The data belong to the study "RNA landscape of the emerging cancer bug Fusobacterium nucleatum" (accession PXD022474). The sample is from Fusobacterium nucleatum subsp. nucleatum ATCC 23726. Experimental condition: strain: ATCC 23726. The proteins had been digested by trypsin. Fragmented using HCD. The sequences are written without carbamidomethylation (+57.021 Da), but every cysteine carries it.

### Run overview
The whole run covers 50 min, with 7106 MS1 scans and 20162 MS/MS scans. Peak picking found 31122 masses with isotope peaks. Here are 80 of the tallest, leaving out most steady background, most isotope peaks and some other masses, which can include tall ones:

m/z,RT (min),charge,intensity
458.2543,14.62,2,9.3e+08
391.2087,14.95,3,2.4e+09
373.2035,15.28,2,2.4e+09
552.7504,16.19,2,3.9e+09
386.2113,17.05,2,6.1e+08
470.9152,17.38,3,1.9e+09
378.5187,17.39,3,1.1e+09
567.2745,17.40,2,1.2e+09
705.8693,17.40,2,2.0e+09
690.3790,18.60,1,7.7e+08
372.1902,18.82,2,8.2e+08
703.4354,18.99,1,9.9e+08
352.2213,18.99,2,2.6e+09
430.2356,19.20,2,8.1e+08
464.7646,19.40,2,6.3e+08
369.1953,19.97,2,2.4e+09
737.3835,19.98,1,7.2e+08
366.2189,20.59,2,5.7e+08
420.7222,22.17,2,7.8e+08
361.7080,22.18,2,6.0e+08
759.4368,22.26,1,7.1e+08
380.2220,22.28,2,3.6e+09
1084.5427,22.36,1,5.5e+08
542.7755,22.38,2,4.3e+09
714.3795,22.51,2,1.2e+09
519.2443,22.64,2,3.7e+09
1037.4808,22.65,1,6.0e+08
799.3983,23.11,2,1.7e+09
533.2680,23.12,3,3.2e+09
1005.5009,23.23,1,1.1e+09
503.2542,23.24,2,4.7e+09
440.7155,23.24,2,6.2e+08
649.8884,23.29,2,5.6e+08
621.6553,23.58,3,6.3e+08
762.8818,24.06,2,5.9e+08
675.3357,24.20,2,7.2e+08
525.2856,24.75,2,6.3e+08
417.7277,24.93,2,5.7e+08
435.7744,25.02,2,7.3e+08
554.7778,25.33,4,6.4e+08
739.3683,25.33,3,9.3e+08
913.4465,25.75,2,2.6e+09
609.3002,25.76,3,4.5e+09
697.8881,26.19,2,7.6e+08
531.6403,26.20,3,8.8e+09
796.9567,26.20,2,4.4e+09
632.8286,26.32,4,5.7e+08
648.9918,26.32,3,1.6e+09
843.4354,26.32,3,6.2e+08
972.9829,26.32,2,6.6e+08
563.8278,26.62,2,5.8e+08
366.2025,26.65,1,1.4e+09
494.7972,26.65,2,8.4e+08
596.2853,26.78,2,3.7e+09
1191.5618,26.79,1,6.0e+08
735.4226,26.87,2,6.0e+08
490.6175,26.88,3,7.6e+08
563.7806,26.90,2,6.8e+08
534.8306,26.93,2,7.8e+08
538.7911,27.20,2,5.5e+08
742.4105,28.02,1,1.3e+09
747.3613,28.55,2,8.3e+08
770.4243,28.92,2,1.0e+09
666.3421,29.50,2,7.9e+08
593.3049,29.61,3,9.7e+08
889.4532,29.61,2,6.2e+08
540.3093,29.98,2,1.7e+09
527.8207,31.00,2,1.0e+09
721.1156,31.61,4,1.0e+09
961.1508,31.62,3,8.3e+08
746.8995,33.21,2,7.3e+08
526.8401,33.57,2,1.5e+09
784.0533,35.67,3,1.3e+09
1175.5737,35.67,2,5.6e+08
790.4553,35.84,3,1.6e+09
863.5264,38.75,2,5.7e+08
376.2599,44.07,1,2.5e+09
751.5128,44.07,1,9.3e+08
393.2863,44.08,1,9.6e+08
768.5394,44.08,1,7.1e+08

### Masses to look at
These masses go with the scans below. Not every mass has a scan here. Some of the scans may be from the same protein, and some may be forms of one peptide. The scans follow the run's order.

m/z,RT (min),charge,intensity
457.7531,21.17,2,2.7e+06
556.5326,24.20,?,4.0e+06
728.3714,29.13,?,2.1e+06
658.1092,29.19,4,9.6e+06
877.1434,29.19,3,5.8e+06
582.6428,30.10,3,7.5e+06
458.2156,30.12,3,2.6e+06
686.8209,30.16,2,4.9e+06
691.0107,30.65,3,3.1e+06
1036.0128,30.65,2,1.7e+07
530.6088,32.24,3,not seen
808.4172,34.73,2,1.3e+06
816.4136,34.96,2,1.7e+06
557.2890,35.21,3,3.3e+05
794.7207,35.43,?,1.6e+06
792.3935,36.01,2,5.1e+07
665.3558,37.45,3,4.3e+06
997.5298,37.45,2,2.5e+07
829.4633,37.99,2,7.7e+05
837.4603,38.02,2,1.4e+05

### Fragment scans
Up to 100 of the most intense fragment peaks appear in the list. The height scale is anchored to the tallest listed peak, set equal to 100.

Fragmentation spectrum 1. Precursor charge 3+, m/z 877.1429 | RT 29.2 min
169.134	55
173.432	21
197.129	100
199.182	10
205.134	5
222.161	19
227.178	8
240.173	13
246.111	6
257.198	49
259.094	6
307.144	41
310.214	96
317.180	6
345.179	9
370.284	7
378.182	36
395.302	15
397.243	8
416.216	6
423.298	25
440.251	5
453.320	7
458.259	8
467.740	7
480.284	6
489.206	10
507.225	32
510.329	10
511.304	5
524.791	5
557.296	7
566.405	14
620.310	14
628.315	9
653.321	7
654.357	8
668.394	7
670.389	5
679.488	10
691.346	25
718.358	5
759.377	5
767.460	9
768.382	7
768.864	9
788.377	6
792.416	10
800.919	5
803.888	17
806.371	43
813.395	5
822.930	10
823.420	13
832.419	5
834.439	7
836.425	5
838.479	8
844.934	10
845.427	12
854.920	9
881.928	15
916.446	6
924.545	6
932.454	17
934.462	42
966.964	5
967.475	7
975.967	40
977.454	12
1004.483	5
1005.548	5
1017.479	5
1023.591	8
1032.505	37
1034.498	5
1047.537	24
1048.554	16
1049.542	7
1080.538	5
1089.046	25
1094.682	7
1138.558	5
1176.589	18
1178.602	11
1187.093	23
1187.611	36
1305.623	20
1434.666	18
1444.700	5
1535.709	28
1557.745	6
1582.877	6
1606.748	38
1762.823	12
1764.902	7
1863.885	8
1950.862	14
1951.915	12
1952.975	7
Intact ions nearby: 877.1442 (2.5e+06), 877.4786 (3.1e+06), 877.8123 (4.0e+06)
First choice: KKPVIISTGVATEEEIKDAIEACK
Probability correct: 99%
Peak labels: 169.13 int. PV-CO, 197.13 int. PV, 240.17 b2-NH3, 257.20 b2, 259.09 int. EE, 307.14 y2, 310.21 int. PVI, 378.18 y3, 423.30 int. PVII, 453.32 b4, 467.74 y8²⁺, 489.21 y4-H2O, 507.23 y4, 510.33 int. PVIIS, 566.41 b5, 620.31 y5, 653.32 y11²⁺, 679.49 b6, 691.35 y6, 803.89 y14²⁺, 806.37 y7, 834.44 y23³⁺, 881.93 y16²⁺, 916.45 y8-H2O, 932.45 y17²⁺, 934.46 y8, 966.96 y18-H2O²⁺, 967.48 y18-NH3²⁺, 975.97 y18²⁺, 1005.55 b19²⁺, 1032.51 y19²⁺, 1047.54 y9, 1080.54 y20-NH3²⁺, 1089.05 y20²⁺, 1094.68 b11, 1176.59 y10, 1178.60 y22-NH3²⁺, 1187.09 y22²⁺, 1305.62 y11, 1434.67 y12, 1535.71 y13, 1582.88 b15, 1606.75 y14, 1762.82 y16, 1863.89 y17

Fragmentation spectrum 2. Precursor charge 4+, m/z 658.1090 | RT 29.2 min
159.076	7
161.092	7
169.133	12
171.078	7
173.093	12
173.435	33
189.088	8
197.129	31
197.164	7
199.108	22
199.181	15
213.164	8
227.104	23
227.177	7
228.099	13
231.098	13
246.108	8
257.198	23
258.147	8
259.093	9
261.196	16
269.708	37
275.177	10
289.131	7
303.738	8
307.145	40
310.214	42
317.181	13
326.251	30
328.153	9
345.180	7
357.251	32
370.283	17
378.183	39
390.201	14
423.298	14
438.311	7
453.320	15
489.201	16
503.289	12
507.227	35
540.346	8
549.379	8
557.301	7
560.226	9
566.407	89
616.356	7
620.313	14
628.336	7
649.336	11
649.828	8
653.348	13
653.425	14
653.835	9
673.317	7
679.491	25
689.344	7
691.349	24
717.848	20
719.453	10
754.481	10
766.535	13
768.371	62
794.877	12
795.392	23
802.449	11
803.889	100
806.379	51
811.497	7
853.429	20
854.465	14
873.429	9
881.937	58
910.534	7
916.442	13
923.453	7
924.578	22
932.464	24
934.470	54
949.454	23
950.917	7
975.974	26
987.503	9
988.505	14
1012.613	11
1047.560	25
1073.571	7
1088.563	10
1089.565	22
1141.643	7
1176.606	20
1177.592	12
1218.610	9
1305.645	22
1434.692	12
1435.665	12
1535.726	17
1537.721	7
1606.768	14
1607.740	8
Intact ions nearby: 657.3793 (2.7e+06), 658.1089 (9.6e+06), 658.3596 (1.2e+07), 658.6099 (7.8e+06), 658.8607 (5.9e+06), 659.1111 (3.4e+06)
The same neutral mass as scan 1, at another charge and at about the same time. The peaks in common include that scan's y11, y12, y13, y14, y14²⁺, y16²⁺, y17²⁺ and y18²⁺.
First choice: KKPVIISTGVATEEEIKDAIEACK
Probability correct: 99%
Peak labels: 159.08 int. TG, 161.09 int. ST-CO, 169.13 int. PV-CO, 171.08 int. ST-H2O, 173.09 int. AT, 189.09 int. ST, 197.13 int. PV, 199.18 int. II-CO, 227.18 int. II, 228.10 int. STG-H2O, 231.10 int. TE, 246.11 int. STG, 257.20 b2, 258.15 int. TGV, 259.09 int. EE, 307.15 y2, 310.21 int. PVI, 345.18 int. STGV, 378.18 y3, 423.30 int. PVII, 438.31 int. KPVI, 453.32 b4, 507.23 y4, 549.38 b5-NH3, 566.41 b5, 620.31 y5, 679.49 b6, 691.35 y6, 717.85 y12²⁺, 766.54 b7, 768.37 y13²⁺, 794.88 y14-H2O²⁺, 803.89 y14²⁺, 806.38 y7, 853.43 y15²⁺, 873.43 y16-NH3²⁺, 881.94 y16²⁺, 923.45 y17-H2O²⁺, 932.46 y17²⁺, 934.47 y8, 975.97 y18²⁺, 1047.56 y9, 1176.61 y10, 1305.65 y11, 1434.69 y12, 1535.73 y13, 1606.77 y14

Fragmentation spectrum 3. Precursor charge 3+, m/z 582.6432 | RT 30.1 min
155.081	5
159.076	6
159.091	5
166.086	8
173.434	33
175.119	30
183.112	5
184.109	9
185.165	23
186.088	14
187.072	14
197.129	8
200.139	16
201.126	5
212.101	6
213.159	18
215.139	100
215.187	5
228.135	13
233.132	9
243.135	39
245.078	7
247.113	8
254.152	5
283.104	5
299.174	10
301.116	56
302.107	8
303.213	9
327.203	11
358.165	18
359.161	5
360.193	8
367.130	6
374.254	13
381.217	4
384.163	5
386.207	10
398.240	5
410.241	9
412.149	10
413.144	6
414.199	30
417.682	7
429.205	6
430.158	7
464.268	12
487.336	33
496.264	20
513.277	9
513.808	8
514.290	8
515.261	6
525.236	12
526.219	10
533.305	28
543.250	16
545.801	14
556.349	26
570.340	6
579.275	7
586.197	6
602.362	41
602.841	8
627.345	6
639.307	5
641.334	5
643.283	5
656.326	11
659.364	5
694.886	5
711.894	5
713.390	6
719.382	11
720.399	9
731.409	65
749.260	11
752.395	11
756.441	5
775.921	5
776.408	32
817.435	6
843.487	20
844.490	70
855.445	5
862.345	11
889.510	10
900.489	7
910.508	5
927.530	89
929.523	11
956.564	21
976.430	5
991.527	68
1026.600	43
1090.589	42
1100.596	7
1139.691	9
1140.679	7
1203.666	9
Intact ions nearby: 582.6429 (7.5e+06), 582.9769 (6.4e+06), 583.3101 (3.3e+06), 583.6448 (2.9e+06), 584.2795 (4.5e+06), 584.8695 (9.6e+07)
First choice: LEDANLVM[+15.9949]IEDLAKR
Probability correct: 99%
Peak labels: 159.08 int. DA-CO, 175.12 y1, 185.17 int. LV-CO, 186.09 int. AN, 187.07 int. DA, 200.14 int. AK, 213.16 int. LV, 215.14 a2, 228.14 int. NL, 243.14 b2, 245.08 int. ED, 247.11 int. VM[+15.9949], 299.17 int. ANL, 301.12 int. DAN, 303.21 y2, 327.20 int. NLV, 358.17 b3, 360.19 int. LVM[+15.9949], 374.25 y3, 398.24 int. ANLV, 414.20 int. DANL, 429.21 b4, 430.16 int. EDAN, 464.27 y8-CH4SO²⁺, 487.34 y4, 496.26 y8²⁺, 525.24 b5-H2O, 526.22 b5-NH3, 543.25 b5, 545.80 y9²⁺, 602.36 y5, 639.31 b6-NH3, 656.33 b6, 659.36 y11²⁺, 694.89 y12²⁺, 713.39 y6-H2O, 720.40 y13-CH4SO²⁺, 731.41 y6, 752.40 y13²⁺, 844.49 y7, 927.53 y8-CH4SO, 991.53 y8, 1026.60 y9-CH4SO, 1090.59 y9, 1203.67 y10

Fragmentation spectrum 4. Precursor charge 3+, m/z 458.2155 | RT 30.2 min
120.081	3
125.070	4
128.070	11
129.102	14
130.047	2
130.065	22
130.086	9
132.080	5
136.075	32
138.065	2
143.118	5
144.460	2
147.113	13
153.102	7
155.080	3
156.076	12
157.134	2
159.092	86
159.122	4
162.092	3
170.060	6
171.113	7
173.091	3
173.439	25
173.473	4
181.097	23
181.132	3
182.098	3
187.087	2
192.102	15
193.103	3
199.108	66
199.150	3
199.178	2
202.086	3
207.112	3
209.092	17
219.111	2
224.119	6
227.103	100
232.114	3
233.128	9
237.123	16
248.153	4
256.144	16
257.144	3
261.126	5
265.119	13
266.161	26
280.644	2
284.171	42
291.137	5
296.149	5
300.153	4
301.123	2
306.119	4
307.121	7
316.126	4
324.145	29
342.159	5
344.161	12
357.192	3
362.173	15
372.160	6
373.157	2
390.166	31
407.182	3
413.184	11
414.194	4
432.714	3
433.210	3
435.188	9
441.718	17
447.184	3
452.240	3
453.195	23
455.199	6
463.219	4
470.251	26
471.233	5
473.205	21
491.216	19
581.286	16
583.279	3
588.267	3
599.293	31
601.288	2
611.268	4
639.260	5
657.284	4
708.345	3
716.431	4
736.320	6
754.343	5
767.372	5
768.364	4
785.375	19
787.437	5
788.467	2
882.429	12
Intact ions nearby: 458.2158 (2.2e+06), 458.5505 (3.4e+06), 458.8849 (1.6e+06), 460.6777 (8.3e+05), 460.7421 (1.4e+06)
First choice: [+26.0157]-EAYTPWEWHK
Probability correct: 85%
Could also be: anything else 15%
Peak labels: 128.07 a1, 129.10 y1-H2O, 130.09 y1-NH3, 136.08 imm(Y), 147.11 y1, 159.09 imm(W), 199.11 a2, 209.09 b2-H2O, 227.10 b2, 237.12 int. YT-CO, 265.12 int. YT, 266.16 y2-H2O, 284.17 y2, 296.15 int. WH-CO, 300.15 y4²⁺, 324.15 int. WH, 362.17 a3, 372.16 b3-H2O, 390.17 b3, 413.18 int. PWE, 432.71 y6-H2O²⁺, 433.21 y6-NH3²⁺, 441.72 y6²⁺, 452.24 y3-H2O, 463.22 a4, 470.25 y3, 473.21 b4-H2O, 491.22 b4, 581.29 y4-H2O, 588.27 b5, 599.29 y4, 736.32 int. PWEWH, 767.37 y5-H2O, 785.38 y5, 882.43 y6

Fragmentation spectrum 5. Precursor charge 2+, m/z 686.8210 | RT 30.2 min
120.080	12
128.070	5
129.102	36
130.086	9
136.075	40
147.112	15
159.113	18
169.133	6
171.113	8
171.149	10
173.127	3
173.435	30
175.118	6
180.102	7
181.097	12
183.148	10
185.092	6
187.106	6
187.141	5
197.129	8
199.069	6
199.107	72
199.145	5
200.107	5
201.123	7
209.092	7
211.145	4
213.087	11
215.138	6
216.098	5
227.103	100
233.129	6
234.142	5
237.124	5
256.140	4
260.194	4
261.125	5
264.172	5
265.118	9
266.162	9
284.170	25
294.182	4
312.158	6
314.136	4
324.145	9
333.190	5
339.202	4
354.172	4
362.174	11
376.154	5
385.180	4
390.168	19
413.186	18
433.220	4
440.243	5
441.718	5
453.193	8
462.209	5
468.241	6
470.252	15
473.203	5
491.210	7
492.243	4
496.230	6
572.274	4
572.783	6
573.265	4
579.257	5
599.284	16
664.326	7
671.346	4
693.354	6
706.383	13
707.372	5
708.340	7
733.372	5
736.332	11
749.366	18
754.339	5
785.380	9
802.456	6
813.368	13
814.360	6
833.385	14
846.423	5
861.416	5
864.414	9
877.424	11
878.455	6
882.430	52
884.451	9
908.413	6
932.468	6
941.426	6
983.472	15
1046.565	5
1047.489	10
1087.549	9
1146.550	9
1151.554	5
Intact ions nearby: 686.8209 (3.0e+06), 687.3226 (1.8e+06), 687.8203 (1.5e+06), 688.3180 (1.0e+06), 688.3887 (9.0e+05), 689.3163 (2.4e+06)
Same neutral mass as scan 4, in a different charge state and at about the same time. Shared peaks include scan 4's b4, y1, y2, y3, y4, y5, y6 and y6²⁺.
First choice: [+26.0157]-EAYTPWEWHK
Probability correct: 85%
Could also be: anything else 15%
Peak labels: 128.07 a1, 129.10 y1-H2O, 130.09 y1-NH3, 136.08 imm(Y), 147.11 y1, 199.11 a2, 209.09 b2-H2O, 227.10 b2, 237.12 int. YT-CO, 265.12 int. YT, 266.16 y2-H2O, 284.17 y2, 324.15 int. WH, 362.17 a3, 390.17 b3, 413.19 int. PWE, 441.72 y6²⁺, 453.19 int. EWH, 470.25 y3, 473.20 b4-H2O, 491.21 b4, 492.24 y7²⁺, 599.28 y4, 785.38 y5, 864.41 y6-H2O, 882.43 y6, 983.47 y7, 1146.55 y8

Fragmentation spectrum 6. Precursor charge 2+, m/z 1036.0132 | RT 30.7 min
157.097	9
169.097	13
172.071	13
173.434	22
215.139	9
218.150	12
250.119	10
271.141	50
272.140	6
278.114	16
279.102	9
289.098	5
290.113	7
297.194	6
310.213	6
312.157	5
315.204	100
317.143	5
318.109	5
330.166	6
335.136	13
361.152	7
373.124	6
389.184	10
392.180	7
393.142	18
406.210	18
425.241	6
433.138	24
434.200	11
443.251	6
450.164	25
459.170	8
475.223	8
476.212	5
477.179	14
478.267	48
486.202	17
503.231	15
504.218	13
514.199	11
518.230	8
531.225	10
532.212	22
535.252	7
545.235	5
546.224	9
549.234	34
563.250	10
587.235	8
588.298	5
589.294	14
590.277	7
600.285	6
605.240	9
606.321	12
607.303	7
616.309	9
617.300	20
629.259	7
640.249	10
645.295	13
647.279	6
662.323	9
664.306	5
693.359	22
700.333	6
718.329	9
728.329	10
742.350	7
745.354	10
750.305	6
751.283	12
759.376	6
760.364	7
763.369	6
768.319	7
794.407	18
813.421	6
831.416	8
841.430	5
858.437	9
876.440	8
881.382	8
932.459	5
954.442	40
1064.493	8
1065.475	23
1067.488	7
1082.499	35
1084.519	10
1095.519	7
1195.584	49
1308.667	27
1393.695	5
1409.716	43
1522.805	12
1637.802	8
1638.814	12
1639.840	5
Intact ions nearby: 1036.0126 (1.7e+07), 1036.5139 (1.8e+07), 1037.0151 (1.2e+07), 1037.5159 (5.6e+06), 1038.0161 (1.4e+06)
First choice: VGNYDITLLQCTSQYPAK
Probability correct: 99%
Peak labels: 157.10 b2, 169.10 int. PA, 172.07 int. GN, 215.14 int. IT, 218.15 y2, 250.12 int. NY-CO, 271.14 b3, 278.11 int. NY, 289.10 int. QC, 297.19 y3-H2O, 312.16 int. DIT-H2O, 315.20 y3, 330.17 int. DIT, 335.14 int. GNY, 389.18 int. QYP, 392.18 int. YDI, 393.14 int. NYD, 406.21 a4, 434.20 b4, 443.25 int. DITL, 450.16 int. GNYD, 477.18 int. QCTS, 478.27 y4, 503.23 int. LQCT, 531.23 b5-H2O, 532.21 b5-NH3, 549.23 b5, 589.29 y5-NH3, 606.32 y5, 645.30 b6-NH3, 662.32 b6, 693.36 y6, 745.35 b7-H2O, 763.37 b7, 794.41 y7, 858.44 b8-H2O, 876.44 b8, 954.44 y8, 1064.49 y9-H2O, 1065.48 y9-NH3, 1082.50 y9, 1195.58 y10, 1308.67 y11, 1409.72 y12, 1522.81 y13, 1637.80 y14, 1638.81 y14 isotope

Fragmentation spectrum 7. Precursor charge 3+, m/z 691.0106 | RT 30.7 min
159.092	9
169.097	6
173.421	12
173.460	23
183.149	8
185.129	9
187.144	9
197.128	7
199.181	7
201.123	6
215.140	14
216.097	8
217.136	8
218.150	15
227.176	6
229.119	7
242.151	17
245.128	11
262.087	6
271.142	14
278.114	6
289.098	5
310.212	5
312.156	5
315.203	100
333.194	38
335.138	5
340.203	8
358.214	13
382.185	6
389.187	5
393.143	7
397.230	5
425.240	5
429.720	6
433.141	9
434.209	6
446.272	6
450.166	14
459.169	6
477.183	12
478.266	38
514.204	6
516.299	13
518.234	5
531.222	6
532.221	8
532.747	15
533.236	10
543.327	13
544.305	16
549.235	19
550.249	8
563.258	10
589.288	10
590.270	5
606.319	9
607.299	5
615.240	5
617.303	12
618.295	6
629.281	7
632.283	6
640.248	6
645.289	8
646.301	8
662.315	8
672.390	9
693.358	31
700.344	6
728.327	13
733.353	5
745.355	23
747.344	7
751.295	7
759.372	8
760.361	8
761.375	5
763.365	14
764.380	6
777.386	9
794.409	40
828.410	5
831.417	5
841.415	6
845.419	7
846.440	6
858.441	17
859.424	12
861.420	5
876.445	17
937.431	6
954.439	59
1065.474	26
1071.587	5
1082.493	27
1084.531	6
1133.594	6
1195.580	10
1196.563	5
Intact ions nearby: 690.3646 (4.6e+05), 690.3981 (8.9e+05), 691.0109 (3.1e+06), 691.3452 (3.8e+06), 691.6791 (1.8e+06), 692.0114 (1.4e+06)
Same neutral mass as scan 6, at another charge and at about the same time. The peaks in common include that scan's y3, y4, y5, y6, y7, y8, y9 and y10.
First choice: VGNYDITLLQCTSQYPAK
Probability correct: 99%
Peak labels: 169.10 int. PA, 187.14 int. IT-CO, 197.13 int. IT-H2O, 199.18 int. LL-CO, 201.12 y2-NH3, 215.14 int. IT, 216.10 int. SQ, 218.15 y2, 227.18 int. LL, 229.12 int. DI, 242.15 int. LQ, 262.09 int. CT, 271.14 b3, 278.11 int. NY, 289.10 int. QC, 315.20 y3, 335.14 int. GNY, 389.19 y7-NH3²⁺, 393.14 int. NYD, 434.21 b4, 450.17 int. GNYD, 478.27 y4, 531.22 b5-H2O, 532.75 y9-H2O²⁺, 533.24 y9-NH3²⁺, 549.24 b5, 589.29 y5-NH3, 606.32 y5, 645.29 b6-NH3, 662.32 b6, 693.36 y6, 745.36 b7-H2O, 763.37 b7, 777.39 y7-NH3, 794.41 y7, 858.44 b8-H2O, 859.42 b8-NH3, 876.45 b8, 954.44 y8, 1065.47 y9-NH3, 1082.49 y9, 1195.58 y10

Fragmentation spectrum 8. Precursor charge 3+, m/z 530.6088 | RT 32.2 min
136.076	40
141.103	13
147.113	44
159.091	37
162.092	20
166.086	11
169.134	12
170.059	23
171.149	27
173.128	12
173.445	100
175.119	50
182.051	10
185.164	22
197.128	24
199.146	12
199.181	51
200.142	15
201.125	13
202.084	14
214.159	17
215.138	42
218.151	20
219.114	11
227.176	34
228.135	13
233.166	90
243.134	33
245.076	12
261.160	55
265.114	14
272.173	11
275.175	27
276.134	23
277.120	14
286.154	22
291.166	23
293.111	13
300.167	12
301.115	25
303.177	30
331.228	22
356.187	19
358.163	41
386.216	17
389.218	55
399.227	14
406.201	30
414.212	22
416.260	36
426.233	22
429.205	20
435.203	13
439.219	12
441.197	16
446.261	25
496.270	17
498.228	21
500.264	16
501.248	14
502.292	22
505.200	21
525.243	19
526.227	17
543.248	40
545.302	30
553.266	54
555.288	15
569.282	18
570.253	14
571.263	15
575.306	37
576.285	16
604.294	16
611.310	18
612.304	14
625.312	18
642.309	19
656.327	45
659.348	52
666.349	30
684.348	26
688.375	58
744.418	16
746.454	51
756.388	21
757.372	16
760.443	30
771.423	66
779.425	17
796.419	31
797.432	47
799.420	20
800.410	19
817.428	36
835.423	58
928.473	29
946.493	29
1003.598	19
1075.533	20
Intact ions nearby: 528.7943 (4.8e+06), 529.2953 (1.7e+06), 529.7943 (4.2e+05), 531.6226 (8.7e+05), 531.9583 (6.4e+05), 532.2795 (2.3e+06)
Against scan 3, this peptide measures about 156.10 Da lighter. Shared peaks include that scan's b2, b3, b4, b5 and b6. Moved by the same mass: scan 3's y2 to 147.11 (y1 here), y3 to 218.15 (y2 here), y4 to 331.23 (y3 here), y5 to 446.26 (y4 here), y6 to 575.31 (y5 here).
First choice: LEDANLVM[+15.9949]IEDLAK
Probability correct: 99%
Peak labels: 147.11 y1, 201.13 y2-NH3, 215.14 a2, 218.15 y2, 243.13 b2, 301.12 int. DAN, 331.23 y3, 358.16 b3, 429.21 b4, 446.26 y4, 505.20 int. M[+15.9949]IED, 543.25 b5, 575.31 y5, 656.33 b6, 771.42 y7-CH4SO, 817.43 y7-H2O, 835.42 y7

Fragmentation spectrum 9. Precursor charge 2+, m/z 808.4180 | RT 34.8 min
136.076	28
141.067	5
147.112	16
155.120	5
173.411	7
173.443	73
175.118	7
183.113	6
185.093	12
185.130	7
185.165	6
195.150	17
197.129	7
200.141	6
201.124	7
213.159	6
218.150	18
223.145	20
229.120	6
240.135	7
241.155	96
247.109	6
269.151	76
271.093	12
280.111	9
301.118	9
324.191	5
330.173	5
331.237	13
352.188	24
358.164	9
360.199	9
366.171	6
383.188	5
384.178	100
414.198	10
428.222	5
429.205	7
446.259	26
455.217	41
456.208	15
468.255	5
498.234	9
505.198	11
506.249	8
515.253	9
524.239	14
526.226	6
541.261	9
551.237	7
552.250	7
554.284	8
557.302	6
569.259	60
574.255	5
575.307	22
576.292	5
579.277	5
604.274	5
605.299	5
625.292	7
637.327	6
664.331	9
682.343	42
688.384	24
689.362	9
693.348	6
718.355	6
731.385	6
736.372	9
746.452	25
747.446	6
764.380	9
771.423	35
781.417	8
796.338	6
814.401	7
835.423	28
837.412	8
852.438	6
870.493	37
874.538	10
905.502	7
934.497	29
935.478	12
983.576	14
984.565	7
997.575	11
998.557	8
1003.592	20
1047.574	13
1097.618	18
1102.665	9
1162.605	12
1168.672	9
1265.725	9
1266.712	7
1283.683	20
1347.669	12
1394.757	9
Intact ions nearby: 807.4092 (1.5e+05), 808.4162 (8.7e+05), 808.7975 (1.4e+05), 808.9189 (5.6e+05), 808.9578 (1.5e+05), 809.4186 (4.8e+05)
Relative to scan 8, this peptide measures about 26.02 Da heavier. Shared peaks include that scan's y1, y2, y3, y4, y5 and y7. Shifted by that mass: that scan's b2 to 269.15, b3 to 384.18, b4 to 455.22, b5 to 569.26, b6 to 682.34.
First choice: [+26.0157]-LEDANLVM[+15.9949]IEDLAK
Probability correct: 90%
Peak labels: 147.11 y1, 185.13 int. LA, 185.17 int. LV-CO, 200.14 y2-H2O, 201.12 y2-NH3, 213.16 int. LV, 218.15 y2, 229.12 int. DL, 241.16 a2, 269.15 b2, 301.12 int. DAN, 331.24 y3, 358.16 int. IED, 360.20 int. LVM[+15.9949], 366.17 b3-H2O, 384.18 b3, 414.20 int. DANL, 446.26 y4, 455.22 b4, 505.20 int. M[+15.9949]IED, 541.26 a5, 551.24 b5-H2O, 557.30 y5-H2O, 569.26 b5, 575.31 y5, 664.33 b6-H2O, 682.34 b6, 688.38 y6, 764.38 b7-NH3, 771.42 y7-CH4SO, 781.42 b7, 835.42 y7, 870.49 y8-CH4SO, 934.50 y8, 983.58 y9-CH4SO, 1047.57 y9, 1097.62 y10-CH4SO, 1283.68 y12-CH4SO, 1347.67 y12

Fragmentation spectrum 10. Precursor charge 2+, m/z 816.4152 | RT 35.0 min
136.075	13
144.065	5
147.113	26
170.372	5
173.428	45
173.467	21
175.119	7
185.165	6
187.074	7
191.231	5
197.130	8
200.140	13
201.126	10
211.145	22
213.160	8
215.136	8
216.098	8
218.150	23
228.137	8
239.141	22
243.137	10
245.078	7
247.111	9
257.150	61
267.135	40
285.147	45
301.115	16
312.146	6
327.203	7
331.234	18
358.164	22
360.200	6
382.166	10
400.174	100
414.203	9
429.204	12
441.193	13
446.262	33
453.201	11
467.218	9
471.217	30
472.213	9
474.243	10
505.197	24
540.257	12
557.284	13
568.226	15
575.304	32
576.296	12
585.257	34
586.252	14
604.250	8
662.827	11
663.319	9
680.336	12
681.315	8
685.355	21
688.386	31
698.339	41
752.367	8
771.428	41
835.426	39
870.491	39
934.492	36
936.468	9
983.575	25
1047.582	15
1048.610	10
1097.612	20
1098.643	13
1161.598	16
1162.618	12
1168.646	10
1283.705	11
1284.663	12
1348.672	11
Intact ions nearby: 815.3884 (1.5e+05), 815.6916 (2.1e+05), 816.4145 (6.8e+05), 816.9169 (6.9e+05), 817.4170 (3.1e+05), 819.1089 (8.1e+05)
Relative to scan 8, the neutral mass is about 42.01 Da heavier. Shared peaks include scan 8's y1, y2, y3, y4, y5 and y7. Shifted by that mass: that scan's b2 to 285.15, b3 to 400.17, b4 to 471.22, b5 to 585.26, b6 to 698.34.
First choice: [+42.0106]-LEDANLVM[+15.9949]IEDLAK
Probability correct: 70%
Could also be: anything else 30%
Peak labels: 147.11 y1, 185.17 int. LV-CO, 187.07 int. DA, 200.14 y2-H2O, 201.13 y2-NH3, 213.16 int. LV, 218.15 y2, 245.08 int. ED, 247.11 int. VM[+15.9949], 257.15 a2, 267.14 b2-H2O, 285.15 b2, 301.12 int. DAN, 327.20 int. NLV, 331.23 y3, 358.16 int. IED, 382.17 b3-H2O, 400.17 b3, 446.26 y4, 453.20 b4-H2O, 471.22 b4, 505.20 int. M[+15.9949]IED, 557.28 y5-H2O, 568.23 b5-NH3, 575.30 y5, 585.26 b5, 680.34 b6-H2O, 681.32 b6-NH3, 688.39 y6, 698.34 b6, 771.43 y7-CH4SO, 835.43 y7, 870.49 y8-CH4SO, 934.49 y8, 983.58 y9-CH4SO, 1047.58 y9, 1161.60 y10

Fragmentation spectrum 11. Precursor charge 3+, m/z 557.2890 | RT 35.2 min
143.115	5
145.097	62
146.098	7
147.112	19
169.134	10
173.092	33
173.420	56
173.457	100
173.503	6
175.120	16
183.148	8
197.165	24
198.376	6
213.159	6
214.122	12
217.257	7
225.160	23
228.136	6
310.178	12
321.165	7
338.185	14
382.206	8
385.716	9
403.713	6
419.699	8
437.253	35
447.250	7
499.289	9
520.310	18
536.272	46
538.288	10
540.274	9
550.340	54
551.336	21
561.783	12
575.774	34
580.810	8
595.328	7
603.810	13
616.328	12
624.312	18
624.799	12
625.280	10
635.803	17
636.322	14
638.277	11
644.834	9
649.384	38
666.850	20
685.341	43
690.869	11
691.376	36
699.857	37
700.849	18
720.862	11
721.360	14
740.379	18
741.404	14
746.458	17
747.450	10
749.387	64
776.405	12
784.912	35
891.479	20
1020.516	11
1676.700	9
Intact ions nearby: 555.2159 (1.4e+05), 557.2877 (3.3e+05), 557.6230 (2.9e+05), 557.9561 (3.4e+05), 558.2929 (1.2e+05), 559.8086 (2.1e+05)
First choice: TAVNLLESLGNPIYK, carrying a calcium ion in place of two protons (+37.947 Da) at an undetermined site
Probability correct: 90%
Peak labels: 145.10 a2, 147.11 y1, 173.09 b2, 310.18 y2, 437.25 y8-H2O²⁺, 499.29 b5, 520.31 y4, 691.38 y6, 699.86 y12²⁺, 740.38 y13-H2O²⁺, 749.39 y13²⁺, 776.41 y14-NH3²⁺, 784.91 y14²⁺, 891.48 y8

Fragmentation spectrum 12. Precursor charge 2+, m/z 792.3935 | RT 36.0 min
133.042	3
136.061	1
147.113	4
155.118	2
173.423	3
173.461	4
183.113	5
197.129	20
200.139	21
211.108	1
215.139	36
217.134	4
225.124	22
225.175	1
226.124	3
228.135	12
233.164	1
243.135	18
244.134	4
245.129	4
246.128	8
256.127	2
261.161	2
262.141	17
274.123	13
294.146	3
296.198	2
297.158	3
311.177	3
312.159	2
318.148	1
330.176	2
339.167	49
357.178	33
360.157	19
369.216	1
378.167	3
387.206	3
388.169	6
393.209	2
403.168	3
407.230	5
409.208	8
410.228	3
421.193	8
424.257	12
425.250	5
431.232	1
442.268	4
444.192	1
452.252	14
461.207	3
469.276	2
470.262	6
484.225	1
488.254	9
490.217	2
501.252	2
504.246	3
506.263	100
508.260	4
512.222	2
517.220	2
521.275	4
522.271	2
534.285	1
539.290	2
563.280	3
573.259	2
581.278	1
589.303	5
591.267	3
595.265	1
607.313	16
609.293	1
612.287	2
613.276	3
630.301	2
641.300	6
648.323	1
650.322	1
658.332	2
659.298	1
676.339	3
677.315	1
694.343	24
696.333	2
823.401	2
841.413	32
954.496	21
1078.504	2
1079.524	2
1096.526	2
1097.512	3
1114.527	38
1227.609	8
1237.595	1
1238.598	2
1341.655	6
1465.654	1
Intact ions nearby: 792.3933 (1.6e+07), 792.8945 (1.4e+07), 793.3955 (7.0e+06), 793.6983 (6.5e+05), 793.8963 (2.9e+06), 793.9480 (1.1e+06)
First choice: ELNICLFSTPFDK
Probability correct: 99%
Peak labels: 133.04 imm(C(cam)), 147.11 y1, 200.14 int. LN-CO, 215.14 a2, 217.13 int. PF-CO, 225.12 b2-H2O, 228.14 int. LN, 233.16 int. LF-CO, 243.14 b2, 245.13 int. PF, 246.13 int. IC-CO, 261.16 int. LF, 262.14 y2, 274.12 int. IC, 339.17 b3-H2O, 357.18 b3, 360.16 int. PFD, 387.21 int. ICL, 388.17 int. NIC, 409.21 y3, 421.19 int. CLF, 442.27 a4, 452.25 b4-H2O, 461.21 int. TPFD, 470.26 b4, 488.25 y4-H2O, 501.25 int. LNIC, 506.26 y4, 589.30 y5-H2O, 607.31 y5, 612.29 b5-H2O, 676.34 y6-H2O, 677.32 y6-NH3, 694.34 y6, 823.40 y7-H2O, 841.41 y7, 954.50 y8, 1096.53 y9-H2O, 1114.53 y9, 1227.61 y10, 1341.66 y11

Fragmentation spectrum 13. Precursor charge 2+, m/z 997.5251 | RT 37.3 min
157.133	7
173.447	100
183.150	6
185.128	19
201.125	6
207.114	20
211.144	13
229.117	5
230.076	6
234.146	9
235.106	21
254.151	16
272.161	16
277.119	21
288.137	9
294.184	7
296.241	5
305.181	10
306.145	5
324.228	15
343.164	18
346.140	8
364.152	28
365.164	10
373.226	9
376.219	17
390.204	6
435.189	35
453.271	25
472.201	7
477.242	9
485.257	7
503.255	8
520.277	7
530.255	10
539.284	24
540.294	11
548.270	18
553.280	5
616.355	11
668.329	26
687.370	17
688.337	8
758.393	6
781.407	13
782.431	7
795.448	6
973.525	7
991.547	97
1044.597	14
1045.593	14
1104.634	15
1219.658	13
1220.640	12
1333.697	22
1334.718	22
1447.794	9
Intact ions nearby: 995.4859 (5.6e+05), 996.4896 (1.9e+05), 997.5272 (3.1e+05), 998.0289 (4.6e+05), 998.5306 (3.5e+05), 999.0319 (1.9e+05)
First choice: IASFEINDIPLIEYAASK
Probability correct: 99%
Peak labels: 157.13 a2, 185.13 b2, 234.15 y2, 254.15 b3-H2O, 272.16 b3, 288.14 int. ASF-H2O, 305.18 y3, 306.15 int. ASF, 324.23 int. IPL, 343.16 int. IND, 346.14 int. SFE-H2O, 364.15 int. SFE, 376.22 y4, 390.20 int. FEI, 435.19 int. ASFE, 453.27 int. PLIE, 472.20 int. EIND, 520.28 a5, 530.26 b5-H2O, 539.28 y5, 548.27 b5, 668.33 y6, 687.37 int. PLIEYA, 781.41 y7, 973.53 y9-H2O, 991.55 y9, 1104.63 y10, 1219.66 y11, 1333.70 y12

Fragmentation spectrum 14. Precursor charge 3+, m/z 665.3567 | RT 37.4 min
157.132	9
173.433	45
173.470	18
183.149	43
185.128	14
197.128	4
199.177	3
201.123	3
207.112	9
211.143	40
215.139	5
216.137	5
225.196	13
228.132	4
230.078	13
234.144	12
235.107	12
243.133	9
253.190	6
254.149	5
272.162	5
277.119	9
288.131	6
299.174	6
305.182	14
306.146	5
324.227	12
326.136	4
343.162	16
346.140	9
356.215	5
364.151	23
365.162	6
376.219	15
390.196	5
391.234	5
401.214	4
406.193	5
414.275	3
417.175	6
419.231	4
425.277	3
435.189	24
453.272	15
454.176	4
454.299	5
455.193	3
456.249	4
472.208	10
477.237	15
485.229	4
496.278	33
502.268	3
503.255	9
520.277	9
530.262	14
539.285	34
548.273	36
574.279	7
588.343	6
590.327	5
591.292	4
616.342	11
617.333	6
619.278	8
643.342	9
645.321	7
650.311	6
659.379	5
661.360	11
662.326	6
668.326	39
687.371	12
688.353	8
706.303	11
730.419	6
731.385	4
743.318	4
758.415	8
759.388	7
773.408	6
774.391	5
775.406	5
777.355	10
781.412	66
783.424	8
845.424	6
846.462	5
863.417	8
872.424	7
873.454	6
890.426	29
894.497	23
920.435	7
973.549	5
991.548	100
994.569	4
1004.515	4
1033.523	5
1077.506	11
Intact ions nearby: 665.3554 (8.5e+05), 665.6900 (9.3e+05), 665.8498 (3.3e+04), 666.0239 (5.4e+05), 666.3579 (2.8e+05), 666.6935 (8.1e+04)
The same neutral mass as scan 13, at another charge and at about the same time. The peaks in common include scan 13's b5, y2, y3, y4, y5, y6, y7 and y9.
First choice: IASFEINDIPLIEYAASK
Probability correct: 99%
Peak labels: 157.13 a2, 183.15 int. IP-CO, 185.13 b2, 207.11 int. SF-CO, 211.14 int. IP, 215.14 int. EI-CO, 216.14 y2-H2O, 230.08 int. ND, 234.14 y2, 235.11 int. SF, 243.13 int. EI, 254.15 b3-H2O, 272.16 b3, 277.12 int. FE, 305.18 y3, 306.15 int. ASF, 324.23 int. IPL, 343.16 int. IND, 346.14 int. SFE-H2O, 364.15 int. SFE, 376.22 y4, 391.23 a4, 401.21 b4-H2O, 419.23 b4, 435.19 int. ASFE, 453.27 int. PLIE, 456.25 int. INDI, 472.21 int. EIND, 477.24 int. SFEI, 496.28 y9²⁺, 520.28 a5, 530.26 b5-H2O, 539.29 y5, 548.27 b5, 643.34 b6-H2O, 650.31 y6-H2O, 661.36 b6, 668.33 y6, 687.37 int. PLIEYA, 775.41 b7, 781.41 y7, 872.42 b8-H2O, 890.43 b8, 894.50 y8, 973.55 y9-H2O, 991.55 y9

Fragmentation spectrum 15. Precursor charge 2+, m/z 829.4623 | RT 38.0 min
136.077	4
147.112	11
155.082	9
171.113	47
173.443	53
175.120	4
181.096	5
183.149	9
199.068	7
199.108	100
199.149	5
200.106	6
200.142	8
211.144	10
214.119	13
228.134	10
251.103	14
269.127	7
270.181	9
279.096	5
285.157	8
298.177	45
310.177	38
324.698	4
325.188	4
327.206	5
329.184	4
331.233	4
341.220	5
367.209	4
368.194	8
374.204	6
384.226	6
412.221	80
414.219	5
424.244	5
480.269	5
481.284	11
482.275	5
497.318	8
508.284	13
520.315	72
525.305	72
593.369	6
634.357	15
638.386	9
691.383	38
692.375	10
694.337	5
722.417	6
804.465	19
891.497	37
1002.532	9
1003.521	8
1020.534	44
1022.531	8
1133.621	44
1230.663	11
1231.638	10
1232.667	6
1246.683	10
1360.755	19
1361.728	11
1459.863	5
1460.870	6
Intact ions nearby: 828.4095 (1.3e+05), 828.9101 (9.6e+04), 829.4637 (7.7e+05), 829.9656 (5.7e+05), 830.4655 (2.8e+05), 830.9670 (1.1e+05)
Compared with scan 11, the neutral mass is about 11.94 Da lighter. The peaks in common include that scan's y1, y2, y4, y6 and y8.
First choice: [+26.0157]-TAVNLLESLGNPIYK
Probability correct: 85%
Could also be: anything else 15%
Peak labels: 136.08 imm(Y), 147.11 y1, 171.11 a2, 181.10 b2-H2O, 183.15 int. PI-CO, 199.11 b2, 211.14 int. PI, 214.12 int. VN, 228.13 int. NL, 269.13 int. GNP, 270.18 a3, 285.16 int. AVN, 298.18 b3, 310.18 y2, 325.19 int. NPI, 341.22 int. NLL, 384.23 a4, 412.22 b4, 508.28 b5-NH3, 520.32 y4, 525.31 b5, 634.36 y5, 638.39 b6, 691.38 y6, 804.47 y7, 891.50 y8, 1002.53 y9-H2O, 1003.52 y9-NH3, 1020.53 y9, 1133.62 y10, 1360.76 y12

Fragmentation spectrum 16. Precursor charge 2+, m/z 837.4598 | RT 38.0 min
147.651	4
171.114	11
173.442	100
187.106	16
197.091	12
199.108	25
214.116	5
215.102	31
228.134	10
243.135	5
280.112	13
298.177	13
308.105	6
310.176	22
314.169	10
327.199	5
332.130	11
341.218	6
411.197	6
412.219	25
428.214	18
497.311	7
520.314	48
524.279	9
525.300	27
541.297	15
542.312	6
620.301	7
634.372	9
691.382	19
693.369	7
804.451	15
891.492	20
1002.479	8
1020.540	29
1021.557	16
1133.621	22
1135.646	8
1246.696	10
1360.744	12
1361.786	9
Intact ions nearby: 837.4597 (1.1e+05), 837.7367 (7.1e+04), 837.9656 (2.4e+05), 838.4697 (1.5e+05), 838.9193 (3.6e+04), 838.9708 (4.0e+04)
Against scan 11, the neutral mass is about 4.06 Da heavier. The peaks in common include scan 11's y2, y4, y6 and y8.
First choice: [+42.0106]-TAVNLLESLGNPIYK
Probability correct: 85%
Could also be: anything else 15%
Peak labels: 171.11 int. AV, 187.11 a2, 197.09 b2-H2O, 214.12 int. VN, 215.10 b2, 228.13 int. NL, 243.14 int. LE, 310.18 y2, 314.17 b3, 341.22 int. NLL, 428.21 b4, 520.31 y4, 541.30 b5, 691.38 y6, 891.49 y8, 1020.54 y9, 1133.62 y10, 1246.70 y11, 1360.74 y12

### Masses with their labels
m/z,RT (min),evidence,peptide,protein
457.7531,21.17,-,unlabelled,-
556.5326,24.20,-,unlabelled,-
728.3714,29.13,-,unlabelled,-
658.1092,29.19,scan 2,KKPVIISTGVATEEEIKDAIEACK,pseI
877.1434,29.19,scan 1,KKPVIISTGVATEEEIKDAIEACK,pseI
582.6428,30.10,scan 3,LEDANLVM[+15.9949]IEDLAKR,pseI
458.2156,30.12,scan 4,[+26.0157]-EAYTPWEWHK,pseI
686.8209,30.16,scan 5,[+26.0157]-EAYTPWEWHK,pseI
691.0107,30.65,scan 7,VGNYDITLLQCTSQYPAK,pseI
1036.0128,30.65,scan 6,VGNYDITLLQCTSQYPAK,pseI
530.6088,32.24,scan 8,LEDANLVM[+15.9949]IEDLAK,pseI
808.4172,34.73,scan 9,[+26.0157]-LEDANLVM[+15.9949]IEDLAK,pseI
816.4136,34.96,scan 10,[+42.0106]-LEDANLVM[+15.9949]IEDLAK (uncertain),"pseI, if the peptide is right"
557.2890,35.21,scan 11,"TAVNLLESLGNPIYK plus a calcium ion in place of two protons (+37.947 Da), site not determined",pseI
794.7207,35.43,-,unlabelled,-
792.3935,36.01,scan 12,ELNICLFSTPFDK,pseI
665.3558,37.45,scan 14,IASFEINDIPLIEYAASK,pseI
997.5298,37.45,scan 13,IASFEINDIPLIEYAASK,pseI
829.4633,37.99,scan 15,[+26.0157]-TAVNLLESLGNPIYK,pseI
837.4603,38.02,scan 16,[+42.0106]-TAVNLLESLGNPIYK,pseI

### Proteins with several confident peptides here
- Scans 1, 2, 3, 4, 5, 6, 7, 8, 9, 11, 12, 13, 14, 15 and 16: 8 peptides of Pseudaminic acid synthase (pseI, D5RFF8). These scans cover residues 241-250, 258-327 and 329-361 of its 508 residues. Scan 10 may belong here too.